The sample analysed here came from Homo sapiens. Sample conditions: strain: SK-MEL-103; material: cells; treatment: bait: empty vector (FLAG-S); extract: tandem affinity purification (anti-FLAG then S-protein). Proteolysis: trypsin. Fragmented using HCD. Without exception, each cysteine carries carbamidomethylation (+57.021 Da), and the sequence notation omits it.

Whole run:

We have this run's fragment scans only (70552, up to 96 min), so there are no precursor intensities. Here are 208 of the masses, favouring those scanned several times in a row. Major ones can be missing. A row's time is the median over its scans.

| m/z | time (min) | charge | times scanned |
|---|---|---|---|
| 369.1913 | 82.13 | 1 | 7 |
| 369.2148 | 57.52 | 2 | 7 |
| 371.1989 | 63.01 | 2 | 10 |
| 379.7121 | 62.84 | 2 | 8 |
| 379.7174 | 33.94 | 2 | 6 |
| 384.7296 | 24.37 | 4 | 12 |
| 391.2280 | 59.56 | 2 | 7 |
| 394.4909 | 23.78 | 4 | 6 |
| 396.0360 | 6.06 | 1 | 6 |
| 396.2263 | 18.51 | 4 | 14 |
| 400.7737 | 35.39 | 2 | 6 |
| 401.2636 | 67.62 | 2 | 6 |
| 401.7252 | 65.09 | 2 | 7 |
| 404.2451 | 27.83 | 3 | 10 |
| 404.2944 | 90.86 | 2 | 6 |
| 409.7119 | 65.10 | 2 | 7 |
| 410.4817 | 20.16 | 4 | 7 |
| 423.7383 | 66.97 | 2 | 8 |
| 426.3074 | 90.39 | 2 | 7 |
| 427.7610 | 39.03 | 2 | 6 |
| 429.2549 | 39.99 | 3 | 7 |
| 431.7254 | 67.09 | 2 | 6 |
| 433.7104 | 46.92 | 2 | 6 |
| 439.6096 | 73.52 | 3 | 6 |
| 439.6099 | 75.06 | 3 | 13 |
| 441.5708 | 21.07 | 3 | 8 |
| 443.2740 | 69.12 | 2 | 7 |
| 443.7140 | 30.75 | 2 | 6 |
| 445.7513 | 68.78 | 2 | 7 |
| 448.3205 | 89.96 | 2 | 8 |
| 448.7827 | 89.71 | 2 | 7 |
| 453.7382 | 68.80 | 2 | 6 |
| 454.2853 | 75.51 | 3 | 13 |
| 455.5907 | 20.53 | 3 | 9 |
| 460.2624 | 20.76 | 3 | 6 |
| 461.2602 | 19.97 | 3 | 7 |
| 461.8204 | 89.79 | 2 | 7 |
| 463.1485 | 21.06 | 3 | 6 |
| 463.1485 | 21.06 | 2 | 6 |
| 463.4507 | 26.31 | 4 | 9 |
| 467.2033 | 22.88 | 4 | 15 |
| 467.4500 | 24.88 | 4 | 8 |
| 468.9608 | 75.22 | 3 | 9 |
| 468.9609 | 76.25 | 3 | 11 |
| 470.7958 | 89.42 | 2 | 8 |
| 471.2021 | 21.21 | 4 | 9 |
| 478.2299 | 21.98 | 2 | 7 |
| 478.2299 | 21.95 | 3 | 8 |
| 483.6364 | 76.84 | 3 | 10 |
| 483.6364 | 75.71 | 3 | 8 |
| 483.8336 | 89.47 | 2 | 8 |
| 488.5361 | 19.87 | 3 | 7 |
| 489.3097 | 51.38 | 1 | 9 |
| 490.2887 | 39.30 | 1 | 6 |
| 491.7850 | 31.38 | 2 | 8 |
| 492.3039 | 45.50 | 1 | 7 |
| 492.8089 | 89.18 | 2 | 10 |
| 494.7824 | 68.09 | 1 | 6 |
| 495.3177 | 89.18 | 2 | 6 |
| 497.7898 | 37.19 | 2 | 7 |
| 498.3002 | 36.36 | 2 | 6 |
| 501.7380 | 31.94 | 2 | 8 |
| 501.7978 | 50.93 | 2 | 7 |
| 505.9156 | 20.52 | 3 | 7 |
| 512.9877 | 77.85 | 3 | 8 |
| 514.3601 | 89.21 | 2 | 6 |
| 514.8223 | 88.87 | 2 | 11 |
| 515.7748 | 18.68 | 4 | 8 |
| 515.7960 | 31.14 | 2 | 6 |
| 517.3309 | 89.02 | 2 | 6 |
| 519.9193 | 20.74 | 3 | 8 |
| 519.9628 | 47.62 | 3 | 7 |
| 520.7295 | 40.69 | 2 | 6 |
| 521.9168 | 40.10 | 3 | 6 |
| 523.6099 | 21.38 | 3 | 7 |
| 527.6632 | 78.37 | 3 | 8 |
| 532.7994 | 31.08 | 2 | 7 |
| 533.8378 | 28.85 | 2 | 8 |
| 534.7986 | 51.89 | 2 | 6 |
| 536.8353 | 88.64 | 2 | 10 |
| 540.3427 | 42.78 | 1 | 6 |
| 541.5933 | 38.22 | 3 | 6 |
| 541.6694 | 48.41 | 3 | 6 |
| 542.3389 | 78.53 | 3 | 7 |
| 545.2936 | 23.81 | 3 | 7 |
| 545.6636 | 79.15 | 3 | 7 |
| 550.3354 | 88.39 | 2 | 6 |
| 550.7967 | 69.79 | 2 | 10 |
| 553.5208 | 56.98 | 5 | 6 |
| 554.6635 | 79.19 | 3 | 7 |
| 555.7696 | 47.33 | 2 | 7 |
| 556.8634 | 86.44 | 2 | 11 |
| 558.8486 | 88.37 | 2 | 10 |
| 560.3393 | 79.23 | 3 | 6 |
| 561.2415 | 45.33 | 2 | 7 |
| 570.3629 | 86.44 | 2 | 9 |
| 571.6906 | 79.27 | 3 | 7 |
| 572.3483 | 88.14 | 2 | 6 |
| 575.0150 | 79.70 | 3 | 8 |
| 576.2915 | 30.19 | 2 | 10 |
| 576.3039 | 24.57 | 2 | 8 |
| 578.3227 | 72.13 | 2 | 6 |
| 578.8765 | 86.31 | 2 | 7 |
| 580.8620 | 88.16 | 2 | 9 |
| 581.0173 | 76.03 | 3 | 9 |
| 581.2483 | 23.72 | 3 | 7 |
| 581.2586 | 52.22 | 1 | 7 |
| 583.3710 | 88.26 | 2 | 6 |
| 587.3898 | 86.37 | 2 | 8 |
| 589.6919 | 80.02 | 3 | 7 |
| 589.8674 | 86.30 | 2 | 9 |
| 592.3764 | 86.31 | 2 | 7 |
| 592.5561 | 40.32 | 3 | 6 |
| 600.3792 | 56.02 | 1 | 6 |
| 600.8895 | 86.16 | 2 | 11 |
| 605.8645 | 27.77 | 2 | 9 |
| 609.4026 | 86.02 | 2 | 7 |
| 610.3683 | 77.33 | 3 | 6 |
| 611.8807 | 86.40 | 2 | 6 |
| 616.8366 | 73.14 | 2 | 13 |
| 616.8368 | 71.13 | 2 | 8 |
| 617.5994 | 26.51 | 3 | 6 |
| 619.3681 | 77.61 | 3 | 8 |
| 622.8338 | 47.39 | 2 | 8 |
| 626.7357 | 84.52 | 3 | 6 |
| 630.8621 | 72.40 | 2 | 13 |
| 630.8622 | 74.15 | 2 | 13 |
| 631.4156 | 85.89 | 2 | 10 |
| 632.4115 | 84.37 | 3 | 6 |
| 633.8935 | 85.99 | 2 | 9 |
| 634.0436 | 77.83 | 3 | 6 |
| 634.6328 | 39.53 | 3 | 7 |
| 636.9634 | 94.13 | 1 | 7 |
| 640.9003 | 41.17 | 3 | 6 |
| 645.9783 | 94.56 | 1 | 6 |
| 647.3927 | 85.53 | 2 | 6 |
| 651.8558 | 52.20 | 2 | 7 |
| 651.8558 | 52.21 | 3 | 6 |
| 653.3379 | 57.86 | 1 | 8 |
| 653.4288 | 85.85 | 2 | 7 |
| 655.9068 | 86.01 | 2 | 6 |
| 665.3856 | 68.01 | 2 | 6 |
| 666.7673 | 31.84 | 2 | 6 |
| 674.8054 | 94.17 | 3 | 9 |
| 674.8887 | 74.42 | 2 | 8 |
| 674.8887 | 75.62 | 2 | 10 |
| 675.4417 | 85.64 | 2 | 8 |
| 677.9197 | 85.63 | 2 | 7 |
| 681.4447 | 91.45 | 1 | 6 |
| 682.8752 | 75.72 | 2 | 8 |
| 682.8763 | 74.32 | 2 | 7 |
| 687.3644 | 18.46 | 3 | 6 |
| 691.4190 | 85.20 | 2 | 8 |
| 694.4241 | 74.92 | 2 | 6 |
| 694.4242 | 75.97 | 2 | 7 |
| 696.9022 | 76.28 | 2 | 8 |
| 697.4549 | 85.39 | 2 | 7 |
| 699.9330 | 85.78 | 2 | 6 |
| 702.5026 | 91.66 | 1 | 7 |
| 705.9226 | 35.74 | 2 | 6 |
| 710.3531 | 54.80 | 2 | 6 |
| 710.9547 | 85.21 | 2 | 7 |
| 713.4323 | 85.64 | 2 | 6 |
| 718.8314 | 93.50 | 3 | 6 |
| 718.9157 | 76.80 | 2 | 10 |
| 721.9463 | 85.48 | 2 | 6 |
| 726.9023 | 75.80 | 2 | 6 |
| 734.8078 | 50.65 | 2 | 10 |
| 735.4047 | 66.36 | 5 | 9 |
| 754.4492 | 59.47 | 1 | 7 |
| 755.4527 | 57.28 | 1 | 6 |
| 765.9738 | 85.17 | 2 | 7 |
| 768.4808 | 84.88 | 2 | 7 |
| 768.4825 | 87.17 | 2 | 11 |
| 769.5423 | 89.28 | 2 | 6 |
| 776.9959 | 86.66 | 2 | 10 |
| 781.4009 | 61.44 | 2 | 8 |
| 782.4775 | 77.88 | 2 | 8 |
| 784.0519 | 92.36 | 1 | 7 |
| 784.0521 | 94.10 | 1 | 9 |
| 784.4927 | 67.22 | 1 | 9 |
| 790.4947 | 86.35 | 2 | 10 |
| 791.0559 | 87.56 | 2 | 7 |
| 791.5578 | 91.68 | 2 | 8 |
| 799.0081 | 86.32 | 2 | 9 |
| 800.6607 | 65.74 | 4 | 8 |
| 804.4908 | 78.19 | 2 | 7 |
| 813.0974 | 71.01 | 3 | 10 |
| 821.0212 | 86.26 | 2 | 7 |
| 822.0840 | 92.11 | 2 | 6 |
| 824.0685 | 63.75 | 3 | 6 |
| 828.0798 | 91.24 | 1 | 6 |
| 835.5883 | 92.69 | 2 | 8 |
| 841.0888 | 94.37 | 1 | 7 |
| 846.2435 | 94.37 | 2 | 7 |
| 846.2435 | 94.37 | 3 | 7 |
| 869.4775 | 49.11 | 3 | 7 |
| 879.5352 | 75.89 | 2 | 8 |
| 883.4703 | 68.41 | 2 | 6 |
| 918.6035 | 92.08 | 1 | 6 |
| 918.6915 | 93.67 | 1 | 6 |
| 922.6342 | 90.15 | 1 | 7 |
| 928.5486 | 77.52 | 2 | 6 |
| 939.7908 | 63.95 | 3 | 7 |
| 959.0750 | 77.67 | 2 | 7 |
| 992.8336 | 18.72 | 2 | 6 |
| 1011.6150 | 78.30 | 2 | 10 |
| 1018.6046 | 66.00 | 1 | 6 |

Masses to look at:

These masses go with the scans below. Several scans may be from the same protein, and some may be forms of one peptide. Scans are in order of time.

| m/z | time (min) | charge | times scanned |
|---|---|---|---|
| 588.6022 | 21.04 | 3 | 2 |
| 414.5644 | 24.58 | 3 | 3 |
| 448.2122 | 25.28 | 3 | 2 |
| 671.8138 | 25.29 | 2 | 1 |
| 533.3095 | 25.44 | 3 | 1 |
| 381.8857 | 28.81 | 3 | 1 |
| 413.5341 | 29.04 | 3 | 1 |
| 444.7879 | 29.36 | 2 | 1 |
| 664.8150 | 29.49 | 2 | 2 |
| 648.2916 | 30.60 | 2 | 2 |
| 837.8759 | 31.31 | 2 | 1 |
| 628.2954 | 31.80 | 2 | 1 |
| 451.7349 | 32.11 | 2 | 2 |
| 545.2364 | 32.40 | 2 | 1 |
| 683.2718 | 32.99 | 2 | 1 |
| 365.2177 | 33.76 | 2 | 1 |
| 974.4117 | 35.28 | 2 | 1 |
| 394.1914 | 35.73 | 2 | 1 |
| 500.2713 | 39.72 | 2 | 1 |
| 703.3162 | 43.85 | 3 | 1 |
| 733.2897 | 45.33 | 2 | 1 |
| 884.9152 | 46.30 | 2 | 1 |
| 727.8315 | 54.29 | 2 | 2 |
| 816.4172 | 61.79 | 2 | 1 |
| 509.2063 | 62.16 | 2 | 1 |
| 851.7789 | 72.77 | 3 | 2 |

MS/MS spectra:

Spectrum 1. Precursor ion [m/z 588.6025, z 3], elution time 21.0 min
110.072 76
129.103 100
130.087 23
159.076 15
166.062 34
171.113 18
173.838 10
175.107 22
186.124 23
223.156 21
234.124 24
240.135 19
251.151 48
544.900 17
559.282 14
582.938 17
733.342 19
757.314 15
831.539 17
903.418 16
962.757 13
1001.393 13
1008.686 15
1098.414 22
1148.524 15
Hits:
1) IHTGEKPYGCQECGK 0.20
2) IHTGEKPYECNACGK 0.20
3) IHTGEKPYACNECGK 0.15
More than one peptide fits the precursor and some of the fragments.
Annotation (top candidate):
y8	1001.39
y9	1098.41
y13²⁺	757.31
b2	251.15
y1-H2O	129.10
y1-NH3	130.09
y2-H2O	186.12
a2	223.16
immonium H	110.07

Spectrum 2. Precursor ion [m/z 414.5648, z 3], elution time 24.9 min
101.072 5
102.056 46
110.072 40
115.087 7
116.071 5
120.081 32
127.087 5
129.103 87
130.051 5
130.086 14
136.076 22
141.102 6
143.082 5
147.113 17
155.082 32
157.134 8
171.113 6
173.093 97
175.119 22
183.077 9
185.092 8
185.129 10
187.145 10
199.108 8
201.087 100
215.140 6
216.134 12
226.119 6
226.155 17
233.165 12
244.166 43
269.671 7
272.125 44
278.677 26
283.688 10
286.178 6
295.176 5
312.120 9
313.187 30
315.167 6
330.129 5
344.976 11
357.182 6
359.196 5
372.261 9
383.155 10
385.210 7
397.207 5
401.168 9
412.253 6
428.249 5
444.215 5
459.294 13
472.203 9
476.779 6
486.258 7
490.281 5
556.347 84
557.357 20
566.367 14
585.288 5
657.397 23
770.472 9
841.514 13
Hits: none found

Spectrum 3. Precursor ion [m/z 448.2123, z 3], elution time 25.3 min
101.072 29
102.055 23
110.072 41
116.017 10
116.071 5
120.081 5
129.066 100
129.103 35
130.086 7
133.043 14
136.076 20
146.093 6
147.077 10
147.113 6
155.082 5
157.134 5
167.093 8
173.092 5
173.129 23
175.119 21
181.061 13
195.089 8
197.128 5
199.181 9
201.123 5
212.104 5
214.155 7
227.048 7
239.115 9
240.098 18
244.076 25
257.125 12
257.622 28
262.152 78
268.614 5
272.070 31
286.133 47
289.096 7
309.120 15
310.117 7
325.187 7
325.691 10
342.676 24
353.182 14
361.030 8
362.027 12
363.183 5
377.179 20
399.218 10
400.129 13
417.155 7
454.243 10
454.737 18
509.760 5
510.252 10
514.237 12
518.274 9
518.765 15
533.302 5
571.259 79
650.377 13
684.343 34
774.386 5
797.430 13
Hits:
1) ECQQLIGHDSR 0.99
Protein: Four and a half LIM domains protein 3 (FHL3, Q13643)
Annotation:
y1	175.12
y2	262.15
y3	377.18
y4	514.24
y4²⁺	257.62
y5	571.26
y5²⁺	286.13
y6	684.34
y6²⁺	342.68
y7	797.43
y7²⁺	399.22
y8-H2O²⁺	454.24
y8-NH3²⁺	454.74
y9-H2O²⁺	518.27
y9-NH3²⁺	518.77
b2-H2O	272.07
b3-H2O	400.13
a1	102.06
internal-GH-CO	167.09
internal-GH	195.09
internal-QQ	257.13
internal-CQ	289.10
internal-GHD	310.12
internal-CQQ	417.16
immonium Q	101.07
immonium H	110.07
immonium C(cam)	133.04

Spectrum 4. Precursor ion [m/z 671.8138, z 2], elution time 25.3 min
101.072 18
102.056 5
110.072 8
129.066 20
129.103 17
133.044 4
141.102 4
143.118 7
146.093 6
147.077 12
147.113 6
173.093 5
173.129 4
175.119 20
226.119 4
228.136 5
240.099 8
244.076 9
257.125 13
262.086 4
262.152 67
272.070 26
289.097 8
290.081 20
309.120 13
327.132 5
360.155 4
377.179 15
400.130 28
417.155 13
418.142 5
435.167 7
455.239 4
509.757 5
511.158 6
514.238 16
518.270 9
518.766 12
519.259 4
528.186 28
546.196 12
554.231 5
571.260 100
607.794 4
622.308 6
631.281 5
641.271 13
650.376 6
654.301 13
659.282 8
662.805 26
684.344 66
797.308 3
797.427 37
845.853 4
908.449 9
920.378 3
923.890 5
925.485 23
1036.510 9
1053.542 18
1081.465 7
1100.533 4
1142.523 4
The same neutral mass as scan 3, in a different charge state and at about the same time. Shared peaks include that scan's y1, y2, y3, y4, y5, y6 and y7.
Hits:
1) ECQQLIGHDSR 0.99
Protein: Four and a half LIM domains protein 3 (FHL3, Q13643)
Annotation:
y1	175.12
y2	262.15
y3	377.18
y4	514.24
y5	571.26
y6	684.34
y7	797.43
y8	925.49
y9	1053.54
b2	290.08
b3	418.14
b4	546.20
b5	659.28
b9	1081.47
y3-NH3	360.16
y5-NH3	554.23
y9-NH3	1036.51
y9-H2O²⁺	518.27
y9-NH3²⁺	518.77
b2-H2O	272.07
b3-H2O	400.13
b4-H2O	528.19
b5-H2O	641.27
a1	102.06
a2	262.09
p-H2O²⁺	662.81
internal-QQ	257.13
internal-CQ	289.10
internal-CQQ	417.16
immonium Q	101.07
immonium H	110.07
immonium C(cam)	133.04

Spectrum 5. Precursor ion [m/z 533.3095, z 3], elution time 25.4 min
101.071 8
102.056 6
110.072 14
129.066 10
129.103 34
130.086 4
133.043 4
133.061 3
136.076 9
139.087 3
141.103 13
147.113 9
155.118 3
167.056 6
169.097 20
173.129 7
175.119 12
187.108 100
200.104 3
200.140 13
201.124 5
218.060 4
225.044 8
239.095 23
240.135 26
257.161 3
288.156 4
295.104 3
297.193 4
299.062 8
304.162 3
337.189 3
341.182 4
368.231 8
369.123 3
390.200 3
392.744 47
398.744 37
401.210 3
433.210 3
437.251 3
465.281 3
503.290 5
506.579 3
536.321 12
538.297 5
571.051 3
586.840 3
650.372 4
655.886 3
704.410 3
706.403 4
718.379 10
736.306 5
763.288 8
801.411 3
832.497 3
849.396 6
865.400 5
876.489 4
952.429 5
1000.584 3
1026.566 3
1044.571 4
Hits: no reliable match

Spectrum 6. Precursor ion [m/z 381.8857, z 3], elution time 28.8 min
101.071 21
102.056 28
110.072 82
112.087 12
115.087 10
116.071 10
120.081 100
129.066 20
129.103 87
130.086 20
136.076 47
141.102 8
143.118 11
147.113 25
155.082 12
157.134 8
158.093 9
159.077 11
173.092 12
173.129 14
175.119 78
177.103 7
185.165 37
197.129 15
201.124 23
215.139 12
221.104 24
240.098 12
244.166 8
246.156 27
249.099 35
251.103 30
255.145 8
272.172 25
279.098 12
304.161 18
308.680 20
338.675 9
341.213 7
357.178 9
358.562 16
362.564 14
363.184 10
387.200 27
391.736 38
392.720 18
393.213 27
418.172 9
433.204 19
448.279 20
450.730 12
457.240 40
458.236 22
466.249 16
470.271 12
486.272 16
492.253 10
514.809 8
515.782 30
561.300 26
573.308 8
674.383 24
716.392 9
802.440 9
Hits:
1) LVEQLKEER 0.99
Protein: Luc7-like protein 3 (LUC7L3, O95232)
Annotation:
y1	175.12
y2	304.16
y3	433.20
y4	561.30
y5	674.38
y6	802.44
y7²⁺	466.25
y8²⁺	515.78
y1-NH3	158.09
y6-H2O²⁺	392.72
y6-NH3²⁺	393.21
y7-H2O²⁺	457.24
a2	185.17
internal-VEQ	357.18
immonium Q	101.07
immonium E	102.06
immonium R-NH3	112.09

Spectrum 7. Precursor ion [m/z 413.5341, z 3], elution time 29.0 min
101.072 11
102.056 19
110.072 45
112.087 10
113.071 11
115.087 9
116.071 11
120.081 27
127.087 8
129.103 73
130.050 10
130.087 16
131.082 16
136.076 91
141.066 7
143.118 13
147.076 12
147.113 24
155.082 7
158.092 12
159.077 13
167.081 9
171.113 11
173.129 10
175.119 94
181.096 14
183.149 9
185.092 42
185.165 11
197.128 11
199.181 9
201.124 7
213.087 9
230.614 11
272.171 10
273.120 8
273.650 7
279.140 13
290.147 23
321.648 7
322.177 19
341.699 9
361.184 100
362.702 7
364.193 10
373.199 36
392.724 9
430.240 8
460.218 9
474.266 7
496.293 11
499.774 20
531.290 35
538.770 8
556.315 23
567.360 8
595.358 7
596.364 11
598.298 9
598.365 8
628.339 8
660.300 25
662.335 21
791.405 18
Hits:
1) GGTTMYPGIADR 0.98
Protein: Actin, cytoplasmic 2 (ACTG1, P63261) (or a close relative)
Annotation:
y1	175.12
y2	290.15
y3	361.18
y3²⁺	181.10
y4	474.27
y5	531.29
y6	628.34
y7	791.41
y1-NH3	158.09
y2-NH3	273.12
immonium R-NH3	112.09
immonium Y	136.08

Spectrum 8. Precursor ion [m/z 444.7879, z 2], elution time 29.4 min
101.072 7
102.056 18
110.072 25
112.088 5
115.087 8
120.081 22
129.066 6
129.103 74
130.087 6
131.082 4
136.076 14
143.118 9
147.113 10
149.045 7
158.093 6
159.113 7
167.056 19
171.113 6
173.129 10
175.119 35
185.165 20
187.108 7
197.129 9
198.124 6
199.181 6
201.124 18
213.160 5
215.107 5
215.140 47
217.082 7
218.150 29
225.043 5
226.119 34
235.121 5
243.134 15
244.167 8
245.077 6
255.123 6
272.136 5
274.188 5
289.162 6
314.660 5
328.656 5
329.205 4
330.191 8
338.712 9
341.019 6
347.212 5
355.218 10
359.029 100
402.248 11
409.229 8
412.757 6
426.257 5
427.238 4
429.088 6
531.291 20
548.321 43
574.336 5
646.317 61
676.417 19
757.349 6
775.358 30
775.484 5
Hits:
1) LVKPYLR 0.95
Protein: Clathrin heavy chain 1 (CLTC, Q00610) (or a close relative)
Annotation:
y1	175.12
y4	548.32
y5	676.42
y5²⁺	338.71
y6	775.48
b2	213.16
y1-NH3	158.09
y4-NH3	531.29
a2	185.17
immonium R-NH3	112.09
immonium Y	136.08

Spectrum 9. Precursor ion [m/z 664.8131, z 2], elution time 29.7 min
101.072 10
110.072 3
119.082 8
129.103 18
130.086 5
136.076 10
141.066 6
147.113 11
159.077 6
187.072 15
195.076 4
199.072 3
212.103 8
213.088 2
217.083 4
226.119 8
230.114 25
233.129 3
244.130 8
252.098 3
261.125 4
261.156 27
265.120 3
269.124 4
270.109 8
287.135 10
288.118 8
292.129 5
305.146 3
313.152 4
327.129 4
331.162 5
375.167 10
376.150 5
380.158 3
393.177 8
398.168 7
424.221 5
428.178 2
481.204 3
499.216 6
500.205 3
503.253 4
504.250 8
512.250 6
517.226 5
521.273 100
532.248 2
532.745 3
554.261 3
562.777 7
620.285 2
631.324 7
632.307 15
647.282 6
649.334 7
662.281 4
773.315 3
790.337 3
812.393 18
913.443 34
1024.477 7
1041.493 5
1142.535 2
Hits:
1) ADTQTYQPYNK 0.99
Protein: Enhancer of rudimentary homolog (ERH, P84090)
Annotation:
y1	147.11
y2	261.16
y3	424.22
y4	521.27
y5	649.33
y6	812.39
y7	913.44
y8	1041.49
y9	1142.54
b2	187.07
b3	288.12
b5	517.23
y1-H2O	129.10
y1-NH3	130.09
y2-NH3	244.13
y4-NH3	504.25
y5-NH3	632.31
y8-NH3	1024.48
y8-H2O²⁺	512.25
y9-H2O²⁺	562.78
y10-H2O²⁺	620.29
b3-H2O	270.11
b4-H2O	398.17
b5-H2O	499.22
b5-NH3	500.21
b6-H2O	662.28
b7-H2O	790.34
a2	159.08
internal-DT-H2O	199.07
internal-TQ-H2O	212.10
internal-DT	217.08
internal-QP	226.12
internal-TQ	230.11
internal-PY-CO	233.13
internal-PY	261.13
internal-TY	265.12
internal-YQ	292.13
internal-TQT-H2O	313.15
internal-TQT	331.16
internal-PYN	375.17
internal-QTY	393.18
immonium Q	101.07
immonium Y	136.08

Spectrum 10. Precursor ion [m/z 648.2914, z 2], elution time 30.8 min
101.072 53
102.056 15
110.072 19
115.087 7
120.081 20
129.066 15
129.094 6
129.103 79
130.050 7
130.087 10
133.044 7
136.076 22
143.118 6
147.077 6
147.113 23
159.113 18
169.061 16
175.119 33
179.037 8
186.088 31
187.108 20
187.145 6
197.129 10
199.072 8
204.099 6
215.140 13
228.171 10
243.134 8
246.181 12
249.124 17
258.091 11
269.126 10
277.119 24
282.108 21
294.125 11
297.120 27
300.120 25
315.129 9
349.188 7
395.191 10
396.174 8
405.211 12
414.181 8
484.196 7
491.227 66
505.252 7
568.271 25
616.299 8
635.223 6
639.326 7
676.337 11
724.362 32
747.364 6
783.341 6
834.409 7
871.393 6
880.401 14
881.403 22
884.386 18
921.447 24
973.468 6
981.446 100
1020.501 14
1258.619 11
Hits: not identified

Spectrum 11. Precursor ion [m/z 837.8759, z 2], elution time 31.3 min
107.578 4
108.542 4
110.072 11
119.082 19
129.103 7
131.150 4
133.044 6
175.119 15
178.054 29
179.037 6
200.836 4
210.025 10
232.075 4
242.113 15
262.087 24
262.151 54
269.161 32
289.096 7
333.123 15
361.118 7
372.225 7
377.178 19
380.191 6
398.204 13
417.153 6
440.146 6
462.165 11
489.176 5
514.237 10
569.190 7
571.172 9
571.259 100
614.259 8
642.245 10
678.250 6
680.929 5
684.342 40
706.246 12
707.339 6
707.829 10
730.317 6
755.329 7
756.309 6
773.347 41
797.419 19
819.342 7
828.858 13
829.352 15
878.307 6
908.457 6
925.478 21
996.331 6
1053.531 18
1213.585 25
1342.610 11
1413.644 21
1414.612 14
Compared with scan 3, this peptide measures about 332.12 Da heavier. The peaks in common include scan 3's y1, y2, y3, y4, y5, y6 and y7.
Hits:
1) TCAECQQLIGHDSR 0.99
Protein: Four and a half LIM domains protein 3 (FHL3, Q13643)
Annotation:
y1	175.12
y2	262.15
y3	377.18
y4	514.24
y5	571.26
y6	684.34
y7	797.42
y8	925.48
y9	1053.53
y10	1213.59
y11	1342.61
y12	1413.64
y12²⁺	707.34
b2	262.09
b3	333.12
b4	462.17
b7	878.31
y8-NH3	908.46
p-H2O²⁺	828.86
p-NH3²⁺	829.35
internal-CA	232.08
internal-CQ	289.10
internal-CAE	361.12
internal-CQQ	417.15
internal-AECQ	489.18
immonium H	110.07
immonium C(cam)	133.04

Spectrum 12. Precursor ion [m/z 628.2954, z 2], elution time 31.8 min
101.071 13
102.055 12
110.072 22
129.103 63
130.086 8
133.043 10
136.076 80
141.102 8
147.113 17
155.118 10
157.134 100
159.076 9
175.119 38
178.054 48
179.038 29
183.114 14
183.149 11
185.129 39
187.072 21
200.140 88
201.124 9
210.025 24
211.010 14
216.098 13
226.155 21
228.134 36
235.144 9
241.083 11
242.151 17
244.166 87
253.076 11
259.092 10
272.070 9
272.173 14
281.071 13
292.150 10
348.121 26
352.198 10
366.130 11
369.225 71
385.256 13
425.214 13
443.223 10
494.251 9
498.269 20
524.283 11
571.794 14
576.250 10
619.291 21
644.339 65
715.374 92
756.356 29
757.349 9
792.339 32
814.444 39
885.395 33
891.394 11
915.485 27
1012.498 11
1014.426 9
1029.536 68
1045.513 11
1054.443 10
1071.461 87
Hits:
1) ALGEEEEEPPR 0.99
Protein: Zinc finger protein 428 (ZNF428, Q96B54)
Annotation:
y1	175.12
y2	272.17
y3	369.23
y4	498.27
y6	756.36
y7	885.40
y9	1071.46
b2	185.13
b3	242.15
y3-NH3	352.20
y9-NH3	1054.44
a2	157.13
p-H2O²⁺	619.29
immonium E	102.06

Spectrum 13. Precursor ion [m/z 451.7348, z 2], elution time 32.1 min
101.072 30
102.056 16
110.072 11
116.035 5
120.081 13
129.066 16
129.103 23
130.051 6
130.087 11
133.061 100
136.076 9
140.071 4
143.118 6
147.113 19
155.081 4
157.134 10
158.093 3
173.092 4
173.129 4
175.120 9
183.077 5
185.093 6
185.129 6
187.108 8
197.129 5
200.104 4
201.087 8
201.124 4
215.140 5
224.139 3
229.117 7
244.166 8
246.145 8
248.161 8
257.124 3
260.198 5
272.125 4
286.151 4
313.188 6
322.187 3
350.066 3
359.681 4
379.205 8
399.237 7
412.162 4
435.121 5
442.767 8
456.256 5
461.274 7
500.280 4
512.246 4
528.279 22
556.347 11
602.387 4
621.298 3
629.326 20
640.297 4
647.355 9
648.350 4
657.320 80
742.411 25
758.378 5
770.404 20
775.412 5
Hits:
1) EELRELN 0.65
Protein: Lamin-B1 (LMNB1, P20700) (or a close relative), if the peptide is right
Annotation:
y1	133.06
y2	246.15
b4	528.28
b5	657.32
b6	770.40
y1-NH3	116.04
y2-NH3	229.12
b5-NH3	640.30
a1	102.06
a4	500.28
a5	629.33
a6	742.41
internal-ELR	399.24

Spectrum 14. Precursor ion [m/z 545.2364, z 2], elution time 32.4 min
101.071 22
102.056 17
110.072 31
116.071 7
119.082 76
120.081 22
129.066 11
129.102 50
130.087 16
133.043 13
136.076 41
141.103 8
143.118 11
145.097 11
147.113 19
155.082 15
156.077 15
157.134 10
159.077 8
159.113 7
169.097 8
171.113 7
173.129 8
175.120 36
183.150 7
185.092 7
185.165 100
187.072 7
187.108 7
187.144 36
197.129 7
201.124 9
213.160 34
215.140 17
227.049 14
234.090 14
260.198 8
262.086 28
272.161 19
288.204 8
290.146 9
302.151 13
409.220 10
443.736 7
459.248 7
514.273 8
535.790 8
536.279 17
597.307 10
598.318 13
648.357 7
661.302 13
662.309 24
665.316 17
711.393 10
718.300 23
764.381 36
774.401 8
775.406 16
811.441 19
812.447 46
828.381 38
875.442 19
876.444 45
Hits:
1) TCYEEM[+15.9949]LK 0.99
Protein: RING finger and CHY zinc finger domain-containing protein 1 (RCHY1, Q96PM5)
Annotation:
y1	147.11
y2	260.20
y4	536.28
y5	665.32
y6	828.38
b2	262.09
y1-H2O	129.10
y1-NH3	130.09
y6-CH4SO	764.38
a2	234.09
immonium E	102.06
immonium C(cam)	133.04
immonium Y	136.08

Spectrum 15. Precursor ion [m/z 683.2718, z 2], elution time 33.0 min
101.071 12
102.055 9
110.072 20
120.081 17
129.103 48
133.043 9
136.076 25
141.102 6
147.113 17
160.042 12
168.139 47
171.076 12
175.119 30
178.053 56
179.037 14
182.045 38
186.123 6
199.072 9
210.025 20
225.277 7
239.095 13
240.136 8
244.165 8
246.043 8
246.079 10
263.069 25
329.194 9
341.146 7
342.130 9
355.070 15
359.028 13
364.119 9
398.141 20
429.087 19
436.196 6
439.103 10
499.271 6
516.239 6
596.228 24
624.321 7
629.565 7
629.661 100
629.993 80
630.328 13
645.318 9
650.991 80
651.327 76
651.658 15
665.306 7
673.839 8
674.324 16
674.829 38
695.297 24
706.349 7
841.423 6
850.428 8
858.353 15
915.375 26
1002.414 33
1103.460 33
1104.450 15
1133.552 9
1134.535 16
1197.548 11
Hits:
1) DM[+15.9949]TSGYVCTCR 0.99
Protein: Neurogenic locus notch homolog protein 1 (NOTCH1, P46531)
Annotation:
y1	175.12
y3	436.20
y4	596.23
y5	695.30
y6	858.35
y7	915.38
y8	1002.41
y9	1103.46
b2	263.07
b3	364.12
b2-CH4SO	199.07
immonium C(cam)	133.04
immonium Y	136.08

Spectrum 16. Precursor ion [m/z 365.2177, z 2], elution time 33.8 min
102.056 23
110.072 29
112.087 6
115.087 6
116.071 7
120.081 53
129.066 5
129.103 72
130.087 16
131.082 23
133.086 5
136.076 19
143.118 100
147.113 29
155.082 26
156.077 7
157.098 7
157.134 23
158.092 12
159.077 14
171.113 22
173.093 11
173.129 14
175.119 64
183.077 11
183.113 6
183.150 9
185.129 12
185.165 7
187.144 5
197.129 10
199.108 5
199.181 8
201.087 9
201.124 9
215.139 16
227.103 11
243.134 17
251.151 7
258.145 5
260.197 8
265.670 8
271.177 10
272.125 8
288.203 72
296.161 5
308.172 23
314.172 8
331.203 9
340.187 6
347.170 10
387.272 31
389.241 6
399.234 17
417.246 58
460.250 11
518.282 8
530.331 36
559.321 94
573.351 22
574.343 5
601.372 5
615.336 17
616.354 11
Hits:
1) AVGDVLR 0.30
2) GIVGDLR 0.15
More than one peptide fits the precursor and some of the fragments.
Protein: Proto-oncogene Wnt-1 (WNT1, P04628), if the peptide is right
Annotation (top candidate):
y1	175.12
y2	288.20
y3	387.27
y5	559.32
b2	171.11
y1-NH3	158.09
y2-NH3	271.18
a2	143.12
internal-VGD	272.13
immonium R-NH3	112.09

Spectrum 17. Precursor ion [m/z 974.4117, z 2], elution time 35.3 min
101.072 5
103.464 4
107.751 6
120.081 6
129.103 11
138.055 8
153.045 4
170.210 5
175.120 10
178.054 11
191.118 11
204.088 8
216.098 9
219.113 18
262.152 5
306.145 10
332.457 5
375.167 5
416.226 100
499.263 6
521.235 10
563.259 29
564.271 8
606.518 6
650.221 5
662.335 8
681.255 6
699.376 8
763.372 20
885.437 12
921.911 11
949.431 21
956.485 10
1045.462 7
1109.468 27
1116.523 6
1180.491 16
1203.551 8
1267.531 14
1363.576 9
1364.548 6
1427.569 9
Hits:
1) AFSSQCSACGETVM[+15.9949]PGSR 0.99
Protein: Four and a half LIM domains protein 3 (FHL3, Q13643)
Annotation:
y1	175.12
y2	262.15
y4	416.23
y5	563.26
y6	662.34
y7	763.37
y9	949.43
y10	1109.47
y11	1180.49
y12	1267.53
y13	1427.57
b2	219.11
b3	306.15
b5	521.24
b6	681.26
y5-CH4SO	499.26
y7-CH4SO	699.38
y9-CH4SO	885.44
y13-CH4SO	1363.58
b4-H2O	375.17
a2	191.12
internal-SQ	216.10
immonium Q	101.07
immonium F	120.08

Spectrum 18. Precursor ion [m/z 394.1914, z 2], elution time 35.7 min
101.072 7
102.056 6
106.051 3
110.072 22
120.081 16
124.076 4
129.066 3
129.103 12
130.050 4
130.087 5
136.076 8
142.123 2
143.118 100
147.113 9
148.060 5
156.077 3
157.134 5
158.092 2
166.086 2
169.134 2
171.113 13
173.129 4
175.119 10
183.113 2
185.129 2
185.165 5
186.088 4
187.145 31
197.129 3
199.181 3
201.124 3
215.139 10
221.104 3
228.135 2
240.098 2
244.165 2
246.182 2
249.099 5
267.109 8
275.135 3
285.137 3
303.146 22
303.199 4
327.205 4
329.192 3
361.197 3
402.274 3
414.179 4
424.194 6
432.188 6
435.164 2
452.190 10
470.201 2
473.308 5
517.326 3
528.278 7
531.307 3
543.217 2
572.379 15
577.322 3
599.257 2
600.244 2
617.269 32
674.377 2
Hits:
1) GIGQEHF 0.95
Protein: A-kinase anchor protein 8 (AKAP8, O43823)
Annotation:
y1	166.09
y2	303.15
y3	432.19
y5	617.27
b2	171.11
b3	228.14
y2-H2O	285.14
y3-H2O	414.18
y4-NH3	543.22
y5-H2O	599.26
y5-NH3	600.24
a2	143.12
internal-GQ-CO	158.09
internal-GQ	186.09
internal-EH-H2O	249.10
internal-EH	267.11
internal-GQEH	452.19
immonium Q	101.07
immonium E	102.06
immonium H	110.07
immonium F	120.08

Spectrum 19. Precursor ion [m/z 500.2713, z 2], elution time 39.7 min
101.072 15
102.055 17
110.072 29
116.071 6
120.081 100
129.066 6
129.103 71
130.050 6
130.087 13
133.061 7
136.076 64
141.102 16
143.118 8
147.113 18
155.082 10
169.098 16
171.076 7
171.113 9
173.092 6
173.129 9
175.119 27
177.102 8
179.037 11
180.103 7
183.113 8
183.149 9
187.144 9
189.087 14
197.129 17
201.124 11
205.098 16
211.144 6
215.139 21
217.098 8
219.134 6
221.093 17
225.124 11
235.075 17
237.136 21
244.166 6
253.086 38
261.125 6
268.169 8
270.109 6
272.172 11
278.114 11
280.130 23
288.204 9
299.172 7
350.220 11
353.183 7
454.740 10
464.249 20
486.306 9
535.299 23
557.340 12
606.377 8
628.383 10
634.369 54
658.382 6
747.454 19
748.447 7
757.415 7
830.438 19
Hits:
1) VHIGQVIM[+15.9949]S 0.99
Protein: Large ribosomal subunit protein uL16 (RPL10, P27635) (or a close relative)
Annotation:
y2	253.09
b2	237.14
b3	350.22
b5	535.30
b6	634.37
b7	747.45
y2-CH4SO	189.09
y2-H2O	235.08
a6	606.38
internal-IGQ	299.17
immonium Q	101.07
immonium H	110.07

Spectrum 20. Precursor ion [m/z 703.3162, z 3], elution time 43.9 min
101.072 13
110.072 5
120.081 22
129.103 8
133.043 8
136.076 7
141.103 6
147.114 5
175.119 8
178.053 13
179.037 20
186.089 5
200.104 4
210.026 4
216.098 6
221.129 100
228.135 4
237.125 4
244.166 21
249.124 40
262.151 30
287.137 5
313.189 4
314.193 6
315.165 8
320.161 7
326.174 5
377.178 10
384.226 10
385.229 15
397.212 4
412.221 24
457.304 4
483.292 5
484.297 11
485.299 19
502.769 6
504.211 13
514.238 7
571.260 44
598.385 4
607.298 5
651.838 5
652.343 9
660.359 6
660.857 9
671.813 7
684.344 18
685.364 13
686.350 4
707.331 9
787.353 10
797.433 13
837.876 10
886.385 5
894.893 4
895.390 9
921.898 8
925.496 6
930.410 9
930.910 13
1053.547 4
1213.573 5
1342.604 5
Relative to scan 11, the neutral mass is about 433.19 Da heavier. Shared peaks include scan 11's y4, y5, y6, y7, y8, y9, y10 and y12²⁺.
Hits:
1) TFANTCAECQQLIGHDSR 0.99
Protein: Four and a half LIM domains protein 3 (FHL3, Q13643)
Annotation:
y1	175.12
y2	262.15
y3	377.18
y4	514.24
y5	571.26
y6	684.34
y7	797.43
y8	925.50
y9	1053.55
y10	1213.57
y10²⁺	607.30
y11²⁺	671.81
y12²⁺	707.33
y13²⁺	787.35
y14²⁺	837.88
y15²⁺	894.89
y16²⁺	930.41
b2	249.12
b3	320.16
y15-NH3²⁺	886.39
y16-NH3²⁺	921.90
a2	221.13
internal-AN	186.09
internal-NT	216.10
internal-ANT	287.14
internal-QQLI	483.29
immonium Q	101.07
immonium H	110.07
immonium F	120.08
immonium C(cam)	133.04
y15²⁺ M+1	895.39
y16²⁺ M+1	930.91

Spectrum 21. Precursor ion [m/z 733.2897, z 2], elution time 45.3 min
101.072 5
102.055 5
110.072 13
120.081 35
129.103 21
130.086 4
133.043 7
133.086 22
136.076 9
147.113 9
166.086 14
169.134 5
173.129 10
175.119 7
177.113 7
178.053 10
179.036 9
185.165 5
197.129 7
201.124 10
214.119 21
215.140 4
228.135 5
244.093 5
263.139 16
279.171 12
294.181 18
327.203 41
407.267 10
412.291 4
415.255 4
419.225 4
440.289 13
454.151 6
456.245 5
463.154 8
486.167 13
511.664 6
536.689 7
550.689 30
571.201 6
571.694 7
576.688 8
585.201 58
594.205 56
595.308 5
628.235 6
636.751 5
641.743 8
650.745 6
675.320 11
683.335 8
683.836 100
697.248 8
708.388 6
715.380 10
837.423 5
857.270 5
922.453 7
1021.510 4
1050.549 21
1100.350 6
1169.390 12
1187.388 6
Hits:
1) FDCHHCNESLF 0.99
Protein: Four and a half LIM domains protein 2 (FHL2, Q14192)
Annotation:
y1	166.09
y2	279.17
b5	697.25
b6	857.27
b7²⁺	486.17
b8²⁺	550.69
b9	1187.39
b9²⁺	594.21
b10²⁺	650.75
b9-H2O	1169.39
b9-H2O²⁺	585.20
b10-H2O²⁺	641.74
immonium E	102.06
immonium H	110.07
immonium F	120.08
immonium C(cam)	133.04

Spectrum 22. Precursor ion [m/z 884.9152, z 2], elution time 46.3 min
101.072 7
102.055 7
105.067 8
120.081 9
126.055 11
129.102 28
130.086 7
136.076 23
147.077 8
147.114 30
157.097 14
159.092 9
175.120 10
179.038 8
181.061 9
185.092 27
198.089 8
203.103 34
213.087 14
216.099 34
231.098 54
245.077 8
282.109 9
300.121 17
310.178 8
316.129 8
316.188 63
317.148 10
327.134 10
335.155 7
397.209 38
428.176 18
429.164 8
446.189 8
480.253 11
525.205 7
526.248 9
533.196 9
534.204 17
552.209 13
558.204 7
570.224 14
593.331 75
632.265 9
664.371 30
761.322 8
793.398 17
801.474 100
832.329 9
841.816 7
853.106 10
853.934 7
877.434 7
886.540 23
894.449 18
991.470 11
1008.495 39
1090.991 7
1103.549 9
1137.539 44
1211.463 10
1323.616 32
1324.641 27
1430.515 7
Hits:
1) TESQWENTEAPVSYK 0.99
Protein: Zinc finger protein with KRAB and SCAN domains 4 (ZKSCAN4, Q969J2)
Annotation:
y1	147.11
y2	310.18
y3	397.21
y5	593.33
y6	664.37
y7	793.40
y8	894.45
y9	1008.50
y10	1137.54
y11	1323.62
b2	231.10
b4	446.19
b5	632.27
b6	761.32
y1-H2O	129.10
y1-NH3	130.09
y8-NH3	877.43
y9-NH3	991.47
b2-H2O	213.09
b3-H2O	300.12
b4-H2O	428.18
b4-NH3	429.16
a2	203.10
internal-SQ-H2O	198.09
internal-SQ	216.10
internal-WE	316.13
immonium Q	101.07
immonium E	102.06
immonium Y	136.08
immonium W	159.09

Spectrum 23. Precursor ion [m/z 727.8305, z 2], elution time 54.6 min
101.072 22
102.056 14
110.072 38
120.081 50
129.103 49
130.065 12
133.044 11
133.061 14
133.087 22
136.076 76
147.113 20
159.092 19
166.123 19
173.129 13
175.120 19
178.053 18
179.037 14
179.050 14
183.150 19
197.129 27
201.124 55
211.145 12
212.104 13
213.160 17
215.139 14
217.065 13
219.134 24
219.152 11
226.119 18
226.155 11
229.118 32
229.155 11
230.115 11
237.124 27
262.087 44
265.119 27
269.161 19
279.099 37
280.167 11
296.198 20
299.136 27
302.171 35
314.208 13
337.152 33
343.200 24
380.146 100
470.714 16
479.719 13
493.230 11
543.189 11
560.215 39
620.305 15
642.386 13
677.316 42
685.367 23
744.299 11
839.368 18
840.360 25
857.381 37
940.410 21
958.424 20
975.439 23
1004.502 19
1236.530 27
Hits:
1) M[+15.9949]NPNSPSITYDIS 0.99
Protein: Enhancer of rudimentary homolog (ERH, P84090)
Annotation:
y2	219.13
b2	262.09
b5	560.22
b7	744.30
b8	857.38
b9	958.42
b11	1236.53
y2-H2O	201.12
b5-NH3	543.19
b8-H2O	839.37
b8-NH3	840.36
b9-H2O	940.41
internal-PNS	299.14
internal-SIT	302.17
internal-TYD	380.15
internal-ITYD	493.23
internal-PSITYD	677.32
immonium Y	136.08

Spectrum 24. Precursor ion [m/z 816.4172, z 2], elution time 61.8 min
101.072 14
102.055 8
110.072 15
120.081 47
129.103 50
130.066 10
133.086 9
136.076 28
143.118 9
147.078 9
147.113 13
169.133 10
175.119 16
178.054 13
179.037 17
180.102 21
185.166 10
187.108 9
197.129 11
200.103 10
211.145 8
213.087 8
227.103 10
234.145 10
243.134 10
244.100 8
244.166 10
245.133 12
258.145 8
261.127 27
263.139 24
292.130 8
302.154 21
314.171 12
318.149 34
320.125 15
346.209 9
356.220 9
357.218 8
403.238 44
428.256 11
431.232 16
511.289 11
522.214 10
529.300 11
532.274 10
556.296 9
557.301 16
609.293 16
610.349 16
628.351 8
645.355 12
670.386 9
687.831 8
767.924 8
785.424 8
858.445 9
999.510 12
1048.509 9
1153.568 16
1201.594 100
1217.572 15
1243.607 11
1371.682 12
Hits:
1) VEKAQ[+0.9840]LEQSVEENK 0.65
Protein: Neurabin-2 (PPP1R9B, Q96SB3), if the peptide is right
Annotation:
y1	147.11
b3	357.22
b4	428.26
b5	557.30
b6	670.39
b12	1371.68
y1-H2O	129.10
immonium Q	101.07
immonium E	102.06

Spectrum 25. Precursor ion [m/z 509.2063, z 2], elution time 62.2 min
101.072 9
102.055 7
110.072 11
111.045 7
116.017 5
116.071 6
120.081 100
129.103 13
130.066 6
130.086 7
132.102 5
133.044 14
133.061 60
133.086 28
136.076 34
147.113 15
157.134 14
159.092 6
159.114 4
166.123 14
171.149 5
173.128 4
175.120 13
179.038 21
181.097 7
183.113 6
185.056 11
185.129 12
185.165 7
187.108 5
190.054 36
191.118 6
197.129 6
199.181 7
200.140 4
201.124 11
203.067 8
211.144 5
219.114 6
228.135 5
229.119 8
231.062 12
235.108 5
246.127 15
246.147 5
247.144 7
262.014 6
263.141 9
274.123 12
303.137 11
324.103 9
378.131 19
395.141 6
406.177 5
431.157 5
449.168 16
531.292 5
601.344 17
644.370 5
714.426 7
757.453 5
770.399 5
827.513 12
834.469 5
Hits:
1) DDFAYCLN 0.99
Protein: Four and a half LIM domains protein 2 (FHL2, Q14192)
Annotation:
y1	133.06
y2	246.15
y3	406.18
b2	231.06
b3	378.13
b4	449.17
y2-H2O	228.14
y2-NH3	229.12
b4-H2O	431.16
a2	203.07
internal-AYC	395.14
immonium F	120.08
immonium C(cam)	133.04
immonium Y	136.08

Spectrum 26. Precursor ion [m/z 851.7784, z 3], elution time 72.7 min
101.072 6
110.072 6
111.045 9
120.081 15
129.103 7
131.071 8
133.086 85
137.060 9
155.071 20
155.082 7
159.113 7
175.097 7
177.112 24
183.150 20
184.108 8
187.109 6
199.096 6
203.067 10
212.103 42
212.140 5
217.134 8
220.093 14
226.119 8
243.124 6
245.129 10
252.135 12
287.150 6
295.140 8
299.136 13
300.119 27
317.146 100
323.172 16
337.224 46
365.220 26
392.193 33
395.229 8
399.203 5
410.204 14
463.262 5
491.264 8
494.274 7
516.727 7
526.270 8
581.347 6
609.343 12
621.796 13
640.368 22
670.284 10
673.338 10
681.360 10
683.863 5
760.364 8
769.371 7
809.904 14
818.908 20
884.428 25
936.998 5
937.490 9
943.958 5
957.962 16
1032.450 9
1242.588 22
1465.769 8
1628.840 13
Hits: not identified

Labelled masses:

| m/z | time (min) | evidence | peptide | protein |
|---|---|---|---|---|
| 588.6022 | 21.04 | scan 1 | IHTGEKPYGCQECGK (only a guess) | - |
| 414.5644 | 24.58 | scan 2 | unassigned | - |
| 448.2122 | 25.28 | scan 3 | ECQQLIGHDSR | FHL3 |
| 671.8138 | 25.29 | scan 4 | ECQQLIGHDSR | FHL3 |
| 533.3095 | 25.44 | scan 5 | unassigned | - |
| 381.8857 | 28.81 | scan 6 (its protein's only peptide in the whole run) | LVEQLKEER | LUC7L3 (rests on one peptide) |
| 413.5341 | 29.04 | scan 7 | GGTTMYPGIADR | ACTG1 (or a close relative) |
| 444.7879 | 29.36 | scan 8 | LVKPYLR | CLTC (or a close relative) |
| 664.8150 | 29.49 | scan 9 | ADTQTYQPYNK | ERH |
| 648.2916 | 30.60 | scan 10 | unassigned | - |
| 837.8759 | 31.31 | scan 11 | TCAECQQLIGHDSR | FHL3 |
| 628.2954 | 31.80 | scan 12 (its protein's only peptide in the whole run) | ALGEEEEEPPR | ZNF428 (rests on one peptide) |
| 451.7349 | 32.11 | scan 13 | EELRELN (uncertain) | LMNB1 (or a close relative), if the peptide is right |
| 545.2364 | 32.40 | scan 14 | TCYEEM[+15.9949]LK | RCHY1 |
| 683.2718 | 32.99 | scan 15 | DM[+15.9949]TSGYVCTCR | NOTCH1 |
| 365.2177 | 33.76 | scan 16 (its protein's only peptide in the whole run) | AVGDVLR (only a guess) | WNT1, if the peptide is right (rests on one peptide) |
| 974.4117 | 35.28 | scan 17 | AFSSQCSACGETVM[+15.9949]PGSR | FHL3 |
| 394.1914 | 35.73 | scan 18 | GIGQEHF | AKAP8 |
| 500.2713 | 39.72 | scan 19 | VHIGQVIM[+15.9949]S | RPL10 (or a close relative) |
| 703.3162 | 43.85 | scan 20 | TFANTCAECQQLIGHDSR | FHL3 |
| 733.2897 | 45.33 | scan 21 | FDCHHCNESLF | FHL2 |
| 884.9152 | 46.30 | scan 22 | TESQWENTEAPVSYK | ZKSCAN4 |
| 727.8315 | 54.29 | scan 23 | M[+15.9949]NPNSPSITYDIS | ERH |
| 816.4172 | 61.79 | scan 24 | VEKAQ[+0.9840]LEQSVEENK (uncertain) | PPP1R9B, if the peptide is right |
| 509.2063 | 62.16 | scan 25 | DDFAYCLN | FHL2 |
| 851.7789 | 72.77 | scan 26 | unassigned | - |

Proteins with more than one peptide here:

- Scans 3, 4, 11, 17 and 20: 4 peptides of Four and a half LIM domains protein 3 (FHL3, Q13643). These scans cover residues 35-52 and 96-113 of its 280 residues.
- Scans 9 and 23: 2 peptides of Enhancer of rudimentary homolog (ERH, P84090). These scans cover residues 43-55 and 74-84 of its 104 residues.
- Scans 21 and 25: 2 peptides of Four and a half LIM domains protein 2 (FHL2, Q14192). These scans cover residues 5-15 and 204-211 of its 279 residues.